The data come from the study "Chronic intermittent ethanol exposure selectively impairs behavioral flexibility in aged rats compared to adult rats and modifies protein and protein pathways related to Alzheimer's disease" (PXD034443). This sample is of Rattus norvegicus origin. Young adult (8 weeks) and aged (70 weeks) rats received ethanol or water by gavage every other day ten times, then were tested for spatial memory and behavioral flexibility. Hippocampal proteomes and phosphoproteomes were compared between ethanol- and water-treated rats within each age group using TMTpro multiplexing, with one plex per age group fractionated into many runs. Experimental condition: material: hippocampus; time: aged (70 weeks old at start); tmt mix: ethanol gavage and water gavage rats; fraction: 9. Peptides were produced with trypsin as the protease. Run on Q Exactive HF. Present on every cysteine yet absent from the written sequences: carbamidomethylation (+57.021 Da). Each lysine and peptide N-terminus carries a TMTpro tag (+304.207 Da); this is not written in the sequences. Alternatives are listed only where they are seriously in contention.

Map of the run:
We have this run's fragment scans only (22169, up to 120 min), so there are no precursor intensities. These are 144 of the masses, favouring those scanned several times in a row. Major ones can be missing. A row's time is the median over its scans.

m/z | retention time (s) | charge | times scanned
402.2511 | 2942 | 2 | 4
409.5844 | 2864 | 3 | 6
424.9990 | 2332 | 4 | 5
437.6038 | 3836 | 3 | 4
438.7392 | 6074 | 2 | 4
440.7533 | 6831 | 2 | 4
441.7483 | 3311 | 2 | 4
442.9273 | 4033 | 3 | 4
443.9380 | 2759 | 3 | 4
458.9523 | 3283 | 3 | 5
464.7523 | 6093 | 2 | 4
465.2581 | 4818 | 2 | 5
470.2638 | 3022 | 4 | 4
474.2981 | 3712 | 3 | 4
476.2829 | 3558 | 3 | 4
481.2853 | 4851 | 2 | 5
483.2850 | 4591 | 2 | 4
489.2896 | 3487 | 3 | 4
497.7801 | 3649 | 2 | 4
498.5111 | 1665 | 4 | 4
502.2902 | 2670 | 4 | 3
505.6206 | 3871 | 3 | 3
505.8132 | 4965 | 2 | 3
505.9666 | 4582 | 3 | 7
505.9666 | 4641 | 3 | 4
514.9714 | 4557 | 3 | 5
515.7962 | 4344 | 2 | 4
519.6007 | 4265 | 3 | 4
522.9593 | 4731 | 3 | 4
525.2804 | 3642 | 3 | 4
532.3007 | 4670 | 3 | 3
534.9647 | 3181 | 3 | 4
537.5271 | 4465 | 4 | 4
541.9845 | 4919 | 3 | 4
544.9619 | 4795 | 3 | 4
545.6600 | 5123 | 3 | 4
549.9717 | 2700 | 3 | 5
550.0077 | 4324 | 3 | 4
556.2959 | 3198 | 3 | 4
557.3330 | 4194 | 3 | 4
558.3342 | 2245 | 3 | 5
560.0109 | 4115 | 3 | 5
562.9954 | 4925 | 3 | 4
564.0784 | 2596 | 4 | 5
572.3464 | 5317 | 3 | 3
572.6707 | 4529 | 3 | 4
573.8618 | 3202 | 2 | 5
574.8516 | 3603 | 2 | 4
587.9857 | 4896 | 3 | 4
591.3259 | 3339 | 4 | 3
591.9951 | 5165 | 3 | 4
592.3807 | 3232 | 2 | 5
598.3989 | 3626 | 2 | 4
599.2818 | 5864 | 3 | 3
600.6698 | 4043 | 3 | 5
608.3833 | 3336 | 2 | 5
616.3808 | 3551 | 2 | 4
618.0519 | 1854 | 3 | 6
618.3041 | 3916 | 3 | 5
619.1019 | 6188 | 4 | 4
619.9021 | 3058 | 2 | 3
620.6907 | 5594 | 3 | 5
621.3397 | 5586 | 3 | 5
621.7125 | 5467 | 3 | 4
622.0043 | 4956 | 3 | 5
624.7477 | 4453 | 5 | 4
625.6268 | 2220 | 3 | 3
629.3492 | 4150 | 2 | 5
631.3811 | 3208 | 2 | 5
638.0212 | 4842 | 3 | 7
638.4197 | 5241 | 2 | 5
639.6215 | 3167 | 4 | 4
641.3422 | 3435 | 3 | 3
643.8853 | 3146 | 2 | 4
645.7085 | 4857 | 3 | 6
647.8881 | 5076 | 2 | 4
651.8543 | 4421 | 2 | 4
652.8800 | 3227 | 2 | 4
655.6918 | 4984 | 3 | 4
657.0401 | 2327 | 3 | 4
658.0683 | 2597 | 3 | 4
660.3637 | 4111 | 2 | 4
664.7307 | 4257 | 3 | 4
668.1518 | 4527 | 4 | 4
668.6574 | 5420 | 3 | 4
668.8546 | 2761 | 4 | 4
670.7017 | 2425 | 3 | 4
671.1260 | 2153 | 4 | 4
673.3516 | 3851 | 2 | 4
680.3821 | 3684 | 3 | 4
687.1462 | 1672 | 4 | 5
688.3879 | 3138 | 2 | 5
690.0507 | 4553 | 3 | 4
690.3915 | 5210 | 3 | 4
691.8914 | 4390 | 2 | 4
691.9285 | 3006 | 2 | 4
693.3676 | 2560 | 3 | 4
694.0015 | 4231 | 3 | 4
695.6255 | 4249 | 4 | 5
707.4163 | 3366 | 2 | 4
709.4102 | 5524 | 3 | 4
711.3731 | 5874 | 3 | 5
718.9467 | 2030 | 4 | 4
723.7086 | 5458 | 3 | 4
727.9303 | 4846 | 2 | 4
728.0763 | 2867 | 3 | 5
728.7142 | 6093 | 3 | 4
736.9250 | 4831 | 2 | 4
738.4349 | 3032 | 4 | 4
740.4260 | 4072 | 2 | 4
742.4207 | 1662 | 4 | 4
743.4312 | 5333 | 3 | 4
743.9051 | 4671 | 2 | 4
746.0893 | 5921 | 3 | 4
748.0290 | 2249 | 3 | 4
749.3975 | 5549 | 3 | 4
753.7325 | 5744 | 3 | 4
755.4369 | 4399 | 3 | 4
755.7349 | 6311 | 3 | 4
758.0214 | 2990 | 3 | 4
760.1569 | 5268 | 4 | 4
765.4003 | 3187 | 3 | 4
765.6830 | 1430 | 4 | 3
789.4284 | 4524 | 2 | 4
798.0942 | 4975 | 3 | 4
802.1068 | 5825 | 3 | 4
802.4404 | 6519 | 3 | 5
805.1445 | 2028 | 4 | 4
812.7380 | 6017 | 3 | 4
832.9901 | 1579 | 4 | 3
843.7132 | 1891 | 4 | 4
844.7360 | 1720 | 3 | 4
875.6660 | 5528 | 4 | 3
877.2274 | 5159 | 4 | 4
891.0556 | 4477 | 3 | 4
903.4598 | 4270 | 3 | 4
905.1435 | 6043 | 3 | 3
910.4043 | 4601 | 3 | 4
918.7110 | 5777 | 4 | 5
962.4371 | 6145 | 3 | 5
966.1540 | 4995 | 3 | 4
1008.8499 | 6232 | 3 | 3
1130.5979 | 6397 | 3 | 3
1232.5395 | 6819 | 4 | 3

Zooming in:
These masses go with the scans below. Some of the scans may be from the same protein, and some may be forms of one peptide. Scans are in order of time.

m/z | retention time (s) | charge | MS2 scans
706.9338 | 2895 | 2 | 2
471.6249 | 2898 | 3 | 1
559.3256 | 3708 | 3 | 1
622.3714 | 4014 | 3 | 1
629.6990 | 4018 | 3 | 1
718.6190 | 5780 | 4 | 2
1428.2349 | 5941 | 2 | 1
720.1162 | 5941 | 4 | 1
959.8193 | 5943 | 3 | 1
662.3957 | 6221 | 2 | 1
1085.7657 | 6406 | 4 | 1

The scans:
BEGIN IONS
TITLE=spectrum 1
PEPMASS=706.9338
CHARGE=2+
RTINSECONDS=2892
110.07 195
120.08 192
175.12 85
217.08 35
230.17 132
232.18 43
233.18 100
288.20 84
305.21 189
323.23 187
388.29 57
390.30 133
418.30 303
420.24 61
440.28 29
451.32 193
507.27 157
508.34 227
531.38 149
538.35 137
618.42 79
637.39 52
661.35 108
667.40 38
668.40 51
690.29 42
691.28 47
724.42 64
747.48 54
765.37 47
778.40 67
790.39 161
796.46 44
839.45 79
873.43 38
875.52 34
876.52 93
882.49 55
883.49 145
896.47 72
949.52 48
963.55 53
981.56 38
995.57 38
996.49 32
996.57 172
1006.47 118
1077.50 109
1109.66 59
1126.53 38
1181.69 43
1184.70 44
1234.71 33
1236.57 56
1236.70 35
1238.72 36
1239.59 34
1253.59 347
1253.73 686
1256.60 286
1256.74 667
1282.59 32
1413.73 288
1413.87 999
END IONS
Putative peptide: ILSQESK (likely)
Ion assignments: tag ion = 305.21 | a1 = 390.30 | b1 = 418.30 | y1 = 451.32 | b2 = 531.38 | y2 = 538.35 | b3 = 618.42 | y3 = 667.40 | b5 = 875.52 | y5 = 882.49 | y6 = 995.57

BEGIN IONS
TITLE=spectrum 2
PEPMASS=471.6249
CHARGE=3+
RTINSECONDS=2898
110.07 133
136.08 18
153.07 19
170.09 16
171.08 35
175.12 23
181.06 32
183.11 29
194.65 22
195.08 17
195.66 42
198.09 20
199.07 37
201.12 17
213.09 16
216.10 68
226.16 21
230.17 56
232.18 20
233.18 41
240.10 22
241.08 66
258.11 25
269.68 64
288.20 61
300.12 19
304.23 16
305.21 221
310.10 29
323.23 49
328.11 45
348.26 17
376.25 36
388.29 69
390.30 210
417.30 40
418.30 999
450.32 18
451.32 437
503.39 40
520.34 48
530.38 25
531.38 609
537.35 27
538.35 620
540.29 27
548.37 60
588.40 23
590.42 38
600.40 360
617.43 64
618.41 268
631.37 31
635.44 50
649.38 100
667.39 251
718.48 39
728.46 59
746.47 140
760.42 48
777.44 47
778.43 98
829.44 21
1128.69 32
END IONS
Putative peptide: ILSQESK (confident)
Ion assignments: LS-H2O internal = 183.11 | SQ-H2O internal = 198.09 | LS internal = 201.12 | SQ internal = 216.10 | y1^2+ = 226.16 | QE-H2O internal = 240.10 | QE internal = 258.11 | y2^2+ = 269.68 | tag ion = 305.21 | a1 = 390.30 | b1 = 418.30 | y1 = 451.32 | a2 = 503.39 | y2-H2O = 520.34 | b2 = 531.38 | y2 = 538.35 | a3 = 590.42 | b3-H2O = 600.40 | b3 = 618.41 | y3-H2O = 649.38 | y3 = 667.39 | a4 = 718.48 | b4-H2O = 728.46 | b4 = 746.47 | y4-H2O = 777.44 | y4-NH3 = 778.43

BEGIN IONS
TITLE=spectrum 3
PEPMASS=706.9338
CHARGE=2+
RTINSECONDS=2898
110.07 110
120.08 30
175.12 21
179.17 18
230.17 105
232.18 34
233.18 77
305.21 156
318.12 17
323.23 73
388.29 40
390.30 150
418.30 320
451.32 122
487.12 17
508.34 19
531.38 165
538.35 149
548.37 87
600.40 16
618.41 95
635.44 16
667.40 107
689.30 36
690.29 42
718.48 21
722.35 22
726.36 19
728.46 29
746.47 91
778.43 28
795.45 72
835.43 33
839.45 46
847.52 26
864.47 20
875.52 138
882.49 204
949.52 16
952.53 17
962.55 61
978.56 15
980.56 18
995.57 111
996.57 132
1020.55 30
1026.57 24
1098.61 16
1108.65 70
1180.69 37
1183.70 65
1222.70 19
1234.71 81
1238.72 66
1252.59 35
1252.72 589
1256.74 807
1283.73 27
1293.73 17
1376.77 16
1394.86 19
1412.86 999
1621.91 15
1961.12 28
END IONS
Same neutral mass as scan 2, at another charge and at about the same time. Recurring here: scan 2's b1, b2, b3, b4, y1, y2 and y3.
Putative peptide: ILSQESK (confident)
Ion assignments: tag ion = 305.21 | a1 = 390.30 | b1 = 418.30 | y1 = 451.32 | b2 = 531.38 | y2 = 538.35 | b3-H2O = 600.40 | b3 = 618.41 | y3 = 667.40 | a4 = 718.48 | b4-H2O = 728.46 | b4 = 746.47 | y4-NH3 = 778.43 | y4 = 795.45 | a5 = 847.52 | y5-H2O = 864.47 | b5 = 875.52 | y5 = 882.49 | b6 = 962.55 | y6 = 995.57 | y6 M+1 = 996.57 | precursor = 1412.86

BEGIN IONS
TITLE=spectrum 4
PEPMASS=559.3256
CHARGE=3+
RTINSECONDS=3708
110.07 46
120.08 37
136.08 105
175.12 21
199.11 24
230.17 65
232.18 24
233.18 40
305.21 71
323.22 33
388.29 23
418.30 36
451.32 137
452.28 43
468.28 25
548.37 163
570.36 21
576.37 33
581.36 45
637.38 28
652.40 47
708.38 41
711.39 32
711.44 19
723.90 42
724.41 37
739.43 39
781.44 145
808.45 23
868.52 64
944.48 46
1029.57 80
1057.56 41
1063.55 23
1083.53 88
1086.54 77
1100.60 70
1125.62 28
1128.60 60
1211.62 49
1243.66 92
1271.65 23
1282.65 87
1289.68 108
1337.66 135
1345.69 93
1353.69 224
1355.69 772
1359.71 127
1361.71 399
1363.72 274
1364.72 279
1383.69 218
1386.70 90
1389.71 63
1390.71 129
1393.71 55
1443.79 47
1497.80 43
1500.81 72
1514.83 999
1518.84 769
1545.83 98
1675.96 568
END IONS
Putative peptide: no reliable match

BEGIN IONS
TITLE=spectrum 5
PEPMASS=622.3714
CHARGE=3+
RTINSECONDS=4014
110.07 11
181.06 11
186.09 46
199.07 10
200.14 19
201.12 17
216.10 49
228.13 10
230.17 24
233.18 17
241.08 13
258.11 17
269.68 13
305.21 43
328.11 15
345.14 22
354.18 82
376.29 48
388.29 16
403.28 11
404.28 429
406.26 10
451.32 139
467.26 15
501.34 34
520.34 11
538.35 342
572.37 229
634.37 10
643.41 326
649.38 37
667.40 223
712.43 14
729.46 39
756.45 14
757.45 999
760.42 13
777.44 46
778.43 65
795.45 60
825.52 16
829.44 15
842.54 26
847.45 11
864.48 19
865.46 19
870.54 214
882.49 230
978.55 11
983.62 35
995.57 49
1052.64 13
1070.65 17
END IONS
Against scan 3, the neutral mass is about 452.24 Da heavier. The peaks in common include scan 3's y1, y2, y3, y4, y5 and y6. Shifted by that mass: that scan's b1 to 870.54 (b6 here), b2 to 983.62 (b7 here), b3 to 1070.65 (b8 here).
Putative peptide: VPAANILSQESK (confident)
Ion assignments: AN internal = 186.09 | NI-CO internal = 200.14 | LS internal = 201.12 | SQ internal = 216.10 | NI internal = 228.13 | QE internal = 258.11 | y2^2+ = 269.68 | tag ion = 305.21 | SQE internal = 345.14 | PAAN internal = 354.18 | a1 = 376.29 | b1 = 404.28 | y1 = 451.32 | PAANI internal = 467.26 | b2 = 501.34 | y2-H2O = 520.34 | y2 = 538.35 | b3 = 572.37 | b4 = 643.41 | y3-H2O = 649.38 | y3 = 667.40 | a5 = 729.46 | b5 = 757.45 | y4-H2O = 777.44 | y4-NH3 = 778.43 | y4 = 795.45 | a6 = 842.54 | y5-H2O = 864.48 | y5-NH3 = 865.46 | b6 = 870.54 | y5 = 882.49 | b7 = 983.62 | y6 = 995.57 | b8-H2O = 1052.64 | b8 = 1070.65

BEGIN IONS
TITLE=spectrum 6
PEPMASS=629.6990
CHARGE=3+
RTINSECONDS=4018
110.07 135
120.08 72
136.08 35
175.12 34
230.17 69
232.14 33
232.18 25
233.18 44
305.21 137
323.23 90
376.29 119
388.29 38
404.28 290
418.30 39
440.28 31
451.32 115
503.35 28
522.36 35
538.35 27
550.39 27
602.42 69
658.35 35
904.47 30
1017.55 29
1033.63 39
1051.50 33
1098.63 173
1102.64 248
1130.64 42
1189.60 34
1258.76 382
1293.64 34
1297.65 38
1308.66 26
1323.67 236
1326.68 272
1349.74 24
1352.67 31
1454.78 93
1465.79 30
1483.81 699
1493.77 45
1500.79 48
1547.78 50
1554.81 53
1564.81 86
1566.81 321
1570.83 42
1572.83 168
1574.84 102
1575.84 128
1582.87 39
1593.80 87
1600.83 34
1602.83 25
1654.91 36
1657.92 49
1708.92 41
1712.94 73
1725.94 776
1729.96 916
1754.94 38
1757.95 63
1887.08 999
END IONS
Relative to scan 5, this peptide measures about 21.98 Da heavier. The peaks in common include that scan's b1, y1 and y2. Shifted by that mass: scan 5's y5 to 904.47, y6 to 1017.55.
Putative peptide: VPAANILSQESK with a sodium ion in place of a proton (+21.982 Da) (unlocalised) (probable)
Ion assignments: tag ion = 305.21 | a1 = 376.29 | b1 = 404.28 | y1 = 451.32 | y2 = 538.35 | y5 = 904.47 | y6 = 1017.55 | y7 = 1130.64 | b10 = 1349.74 | y11-H2O = 1465.79 | y11 = 1483.81 | precursor = 1887.08

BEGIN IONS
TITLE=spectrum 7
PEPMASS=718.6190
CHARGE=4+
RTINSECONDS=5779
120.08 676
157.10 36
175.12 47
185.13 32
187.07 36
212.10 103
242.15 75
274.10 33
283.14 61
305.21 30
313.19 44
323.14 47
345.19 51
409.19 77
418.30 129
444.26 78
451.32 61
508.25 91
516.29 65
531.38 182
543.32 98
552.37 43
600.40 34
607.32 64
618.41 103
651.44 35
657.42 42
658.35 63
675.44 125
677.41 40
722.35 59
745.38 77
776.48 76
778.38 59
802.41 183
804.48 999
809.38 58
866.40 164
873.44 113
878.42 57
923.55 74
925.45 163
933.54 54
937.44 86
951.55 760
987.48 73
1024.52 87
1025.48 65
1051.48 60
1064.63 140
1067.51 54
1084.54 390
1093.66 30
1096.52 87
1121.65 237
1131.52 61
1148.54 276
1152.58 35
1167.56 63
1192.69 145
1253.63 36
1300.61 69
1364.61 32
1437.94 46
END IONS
Putative peptide: LISGEFIGALAMSEPNAGSDVVSM[+15.9949]R (confident)
Ion assignments: F immonium = 120.08 | y1 = 175.12 | AL internal = 185.13 | GE internal = 187.07 | PN internal = 212.10 | IGA internal = 242.15 | SGE internal = 274.10 | PNA internal = 283.14 | tag ion = 305.21 | GALA internal = 313.19 | y3-CH4SO = 345.19 | y3 = 409.19 | b1 = 418.30 | y4-CH4SO = 444.26 | y4 = 508.25 | b2 = 531.38 | y5-CH4SO = 543.32 | b3-H2O = 600.40 | y5 = 607.32 | b3 = 618.41 | b4-H2O = 657.42 | y6-CH4SO = 658.35 | b4 = 675.44 | y6 = 722.35 | y7-CH4SO = 745.38 | a5 = 776.48 | y8-CH4SO = 802.41 | b5 = 804.48 | y7 = 809.38 | y8 = 866.40 | y9-CH4SO = 873.44 | a6 = 923.55 | b6-H2O = 933.54 | y9 = 937.44 | b6 = 951.55 | y10-CH4SO = 987.48 | y20-H2O^2+ = 1025.48 | y10 = 1051.48 | b7 = 1064.63 | y11-CH4SO = 1084.54 | a8 = 1093.66 | b8 = 1121.65 | y11-NH3 = 1131.52 | y11 = 1148.54 | b9 = 1192.69 | y13-CH4SO = 1300.61 | y13 = 1364.61

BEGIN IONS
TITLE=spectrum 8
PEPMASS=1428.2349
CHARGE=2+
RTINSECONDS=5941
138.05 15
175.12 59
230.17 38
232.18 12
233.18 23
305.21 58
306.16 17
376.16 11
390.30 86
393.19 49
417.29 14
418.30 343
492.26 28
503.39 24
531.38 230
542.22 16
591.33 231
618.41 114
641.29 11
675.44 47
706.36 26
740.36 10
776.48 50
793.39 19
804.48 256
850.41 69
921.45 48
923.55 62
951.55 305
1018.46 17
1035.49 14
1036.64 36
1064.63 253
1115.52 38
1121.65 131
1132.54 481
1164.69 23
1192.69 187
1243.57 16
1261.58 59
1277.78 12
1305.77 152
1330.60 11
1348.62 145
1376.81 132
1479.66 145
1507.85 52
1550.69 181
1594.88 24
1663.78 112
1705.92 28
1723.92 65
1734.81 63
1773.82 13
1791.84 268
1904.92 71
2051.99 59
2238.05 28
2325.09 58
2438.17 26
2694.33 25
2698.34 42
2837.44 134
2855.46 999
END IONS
Compared with scan 7, the neutral mass is about 15.99 Da lighter. The peaks in common include scan 7's b3, b4, b5, b6, b7, b8, b9 and y1. Shifted by that mass: scan 7's y3 to 393.19, y4 to 492.26, y5 to 591.33, y6 to 706.36, y7 to 793.39.
Putative peptide: LISGEFIGALAMSEPNAGSDVVSMR (confident)
Ion assignments: y1 = 175.12 | tag ion = 305.21 | y2 = 306.16 | y3-NH3 = 376.16 | a1 = 390.30 | y3 = 393.19 | b1 = 418.30 | y4 = 492.26 | a2 = 503.39 | b2 = 531.38 | PNAGSD internal = 542.22 | y5 = 591.33 | b3 = 618.41 | b4 = 675.44 | y6 = 706.36 | a5 = 776.48 | y7 = 793.39 | b5 = 804.48 | y8 = 850.41 | y9 = 921.45 | a6 = 923.55 | b6 = 951.55 | y10-NH3 = 1018.46 | y10 = 1035.49 | a7 = 1036.64 | b7 = 1064.63 | y11-NH3 = 1115.52 | b8 = 1121.65 | y11 = 1132.54 | a9 = 1164.69 | b9 = 1192.69 | y12-H2O = 1243.57 | y12 = 1261.58 | a10 = 1277.78 | b10 = 1305.77 | y13-H2O = 1330.60 | y13 = 1348.62 | b11 = 1376.81 | y14 = 1479.66 | b12 = 1507.85 | y15 = 1550.69 | b13 = 1594.88 | y16 = 1663.78 | b14-H2O = 1705.92 | b14 = 1723.92 | y17 = 1734.81 | y18-H2O = 1773.82 | y18 = 1791.84 | y19 = 1904.92 | y20 = 2051.99 | y22 = 2238.05 | y23 = 2325.09 | y24 = 2438.17 | precursor = 2855.46

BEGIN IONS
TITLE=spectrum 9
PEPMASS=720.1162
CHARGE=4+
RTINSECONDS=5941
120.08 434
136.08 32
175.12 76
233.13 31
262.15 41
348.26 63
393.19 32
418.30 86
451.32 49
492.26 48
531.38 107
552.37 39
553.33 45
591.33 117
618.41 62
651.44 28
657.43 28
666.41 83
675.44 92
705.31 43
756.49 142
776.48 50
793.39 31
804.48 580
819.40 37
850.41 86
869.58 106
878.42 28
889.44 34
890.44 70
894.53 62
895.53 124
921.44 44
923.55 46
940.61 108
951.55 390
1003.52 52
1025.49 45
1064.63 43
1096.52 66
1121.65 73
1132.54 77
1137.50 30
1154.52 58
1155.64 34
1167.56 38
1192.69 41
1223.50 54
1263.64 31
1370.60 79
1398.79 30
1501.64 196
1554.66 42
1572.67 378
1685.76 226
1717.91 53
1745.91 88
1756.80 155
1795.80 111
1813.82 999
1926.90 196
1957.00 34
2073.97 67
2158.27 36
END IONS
Against scan 8, this peptide measures about 21.98 Da heavier. Recurring here: scan 8's y1, y3, y4, y5, y7, y8, y9 and y11. Moved by the same mass: that scan's b14 to 1745.91, y13 to 1370.60, y14 to 1501.64, y15 to 1572.67, y16 to 1685.76.
Putative peptide: LISGEFIGALAMSEPNAGSDVVSMR with a sodium ion in place of a proton (+21.982 Da) (unlocalised) (probable)
Ion assignments: F immonium = 120.08 | y1 = 175.12 | y3 = 393.19 | b1 = 418.30 | y4 = 492.26 | b2 = 531.38 | y5 = 591.33 | b3 = 618.41 | b4-H2O = 657.43 | b4 = 675.44 | a5 = 776.48 | y7 = 793.39 | b5 = 804.48 | y8 = 850.41 | y9 = 921.44 | a6 = 923.55 | b6 = 951.55 | b7 = 1064.63 | b8 = 1121.65 | y11 = 1132.54 | b9 = 1192.69 | y13 = 1370.60 | y14 = 1501.64 | y15-H2O = 1554.66 | y15 = 1572.67 | y16 = 1685.76 | a14 = 1717.91 | b14 = 1745.91 | y17 = 1756.80 | y18-H2O = 1795.80 | y18 = 1813.82 | y19 = 1926.90 | b16 = 1957.00 | y20 = 2073.97

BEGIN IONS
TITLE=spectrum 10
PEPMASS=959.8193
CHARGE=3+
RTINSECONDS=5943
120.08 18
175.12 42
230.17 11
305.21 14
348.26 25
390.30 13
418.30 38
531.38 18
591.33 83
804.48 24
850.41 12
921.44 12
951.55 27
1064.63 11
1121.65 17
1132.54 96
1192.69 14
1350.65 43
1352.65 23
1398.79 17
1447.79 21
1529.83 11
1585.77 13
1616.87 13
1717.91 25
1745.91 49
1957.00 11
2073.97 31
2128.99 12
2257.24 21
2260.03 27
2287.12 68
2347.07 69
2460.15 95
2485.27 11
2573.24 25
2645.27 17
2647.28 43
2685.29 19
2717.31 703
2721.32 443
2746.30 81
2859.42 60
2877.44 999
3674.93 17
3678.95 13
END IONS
Same neutral mass and time as scan 9, whose b9, b14, b16, y5, y8, y9, y11 and y20 recur. So it is probably the same peptide, though this scan can't settle it alone.
Putative peptide: none found

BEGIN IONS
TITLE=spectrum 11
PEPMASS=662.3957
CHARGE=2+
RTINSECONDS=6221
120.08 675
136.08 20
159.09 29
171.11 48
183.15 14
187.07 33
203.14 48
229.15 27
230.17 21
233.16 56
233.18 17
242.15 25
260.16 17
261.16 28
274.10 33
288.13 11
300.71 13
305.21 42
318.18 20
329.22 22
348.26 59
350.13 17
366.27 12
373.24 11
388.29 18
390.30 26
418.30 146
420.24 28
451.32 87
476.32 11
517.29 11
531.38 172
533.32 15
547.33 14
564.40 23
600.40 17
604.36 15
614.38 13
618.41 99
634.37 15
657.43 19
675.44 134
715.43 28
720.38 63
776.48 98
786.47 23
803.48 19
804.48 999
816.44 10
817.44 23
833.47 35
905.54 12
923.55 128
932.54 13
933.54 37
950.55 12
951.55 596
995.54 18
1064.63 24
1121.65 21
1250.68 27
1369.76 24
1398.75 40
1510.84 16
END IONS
Compared with scan 8, the neutral mass is about 1531.68 Da lighter. The peaks in common include that scan's b1, b2, b3, b4, b5, b6, b7 and b8. Shifted by that mass: that scan's y17 to 203.14 (y2 here), y18 to 260.16 (y3 here), y19 to 373.24 (y4 here).
Putative peptide: LISGEFIGAL (confident)
Ion assignments: F immonium = 120.08 | IG internal = 171.11 | GE internal = 187.07 | y2 = 203.14 | FI-CO internal = 233.16 | y3-H2O = 242.15 | y3 = 260.16 | FI internal = 261.16 | SGE internal = 274.10 | tag ion = 305.21 | FIG internal = 318.18 | y4 = 373.24 | a1 = 390.30 | b1 = 418.30 | b2 = 531.38 | b3-H2O = 600.40 | b3 = 618.41 | b4-H2O = 657.43 | b4 = 675.44 | a5 = 776.48 | b5-H2O = 786.47 | b5 = 804.48 | a6 = 923.55 | b6-H2O = 933.54 | b6 = 951.55 | b7 = 1064.63 | b8 = 1121.65

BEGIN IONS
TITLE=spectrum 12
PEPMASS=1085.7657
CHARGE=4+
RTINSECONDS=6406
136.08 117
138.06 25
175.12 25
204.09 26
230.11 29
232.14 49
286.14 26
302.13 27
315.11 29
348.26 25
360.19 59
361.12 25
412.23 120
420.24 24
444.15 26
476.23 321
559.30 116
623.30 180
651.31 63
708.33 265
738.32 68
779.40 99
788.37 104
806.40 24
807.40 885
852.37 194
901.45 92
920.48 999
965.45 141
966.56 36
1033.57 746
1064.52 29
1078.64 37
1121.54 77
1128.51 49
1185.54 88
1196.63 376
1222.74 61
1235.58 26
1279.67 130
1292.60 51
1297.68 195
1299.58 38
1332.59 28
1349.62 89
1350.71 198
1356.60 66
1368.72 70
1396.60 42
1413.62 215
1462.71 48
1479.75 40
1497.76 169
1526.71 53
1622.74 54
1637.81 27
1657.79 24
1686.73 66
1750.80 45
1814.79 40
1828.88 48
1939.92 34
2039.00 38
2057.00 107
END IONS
Putative peptide: DCAGVILYTAECATQVALDGIQCLGGNGYINDFPM[+15.9949]GR (confident)
Ion assignments: Y immonium = 136.08 | y1 = 175.12 | TQ internal = 230.11 | y2 = 232.14 | LDG internal = 286.14 | TAE internal = 302.13 | AEC internal = 361.12 | y4-CH4SO = 412.23 | b1 = 420.24 | y4 = 476.23 | y5-CH4SO = 559.30 | y5 = 623.30 | b3 = 651.31 | b4 = 708.33 | y6 = 738.32 | a5 = 779.40 | y7-CH4SO = 788.37 | b5 = 807.40 | y7 = 852.37 | y8-CH4SO = 901.45 | b6 = 920.48 | y8 = 965.45 | b7 = 1033.57 | y9-CH4SO = 1064.52 | y10-CH4SO = 1121.54 | y9 = 1128.51 | y10 = 1185.54 | b8 = 1196.63 | y11-CH4SO = 1235.58 | b9-H2O = 1279.67 | y12-CH4SO = 1292.60 | b9 = 1297.68 | y11 = 1299.58 | y13-CH4SO = 1349.62 | b10-H2O = 1350.71 | y12 = 1356.60 | b10 = 1368.72 | y13-NH3 = 1396.60 | y13 = 1413.62 | y14-CH4SO = 1462.71 | b11-H2O = 1479.75 | b11 = 1497.76 | y14 = 1526.71 | y15-CH4SO = 1622.74 | b12 = 1657.79 | y15 = 1686.73 | y16-CH4SO = 1750.80 | y16 = 1814.79 | b15-H2O = 1939.92 | b16-H2O = 2039.00 | b16 = 2057.00

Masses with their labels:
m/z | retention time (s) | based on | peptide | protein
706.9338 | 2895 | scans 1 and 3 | ILSQESK | Ivd (or a close relative)
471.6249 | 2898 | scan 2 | ILSQESK | Ivd (or a close relative)
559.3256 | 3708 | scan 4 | unknown | -
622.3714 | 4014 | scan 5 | VPAANILSQESK | Ivd
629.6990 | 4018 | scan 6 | VPAANILSQESK with a sodium ion in place of a proton (+21.982 Da) (unlocalised) | Ivd
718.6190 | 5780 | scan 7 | LISGEFIGALAMSEPNAGSDVVSM[+15.9949]R | Ivd
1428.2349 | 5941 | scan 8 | LISGEFIGALAMSEPNAGSDVVSMR | Ivd
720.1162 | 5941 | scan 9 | LISGEFIGALAMSEPNAGSDVVSMR, carrying a sodium ion in place of a proton (+21.982 Da) at an undetermined site | Ivd
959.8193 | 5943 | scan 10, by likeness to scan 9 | LISGEFIGALAMSEPNAGSDVVSMR, carrying a sodium ion in place of a proton (+21.982 Da) at an undetermined site | Ivd
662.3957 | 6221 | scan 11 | LISGEFIGAL | Ivd
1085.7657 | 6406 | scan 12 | DCAGVILYTAECATQVALDGIQCLGGNGYINDFPM[+15.9949]GR | Ivd

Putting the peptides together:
- Scans 2, 3, 5, 6, 7, 8, 9, 11 and 12: 5 peptides of Isovaleryl-CoA dehydrogenase, mitochondrial (Ivd, P12007). These scans cover residues 154-178, 261-272 and 357-393 of its 424 residues. 1 of the peptides could also come from a close relative. Scan 1 may belong here too.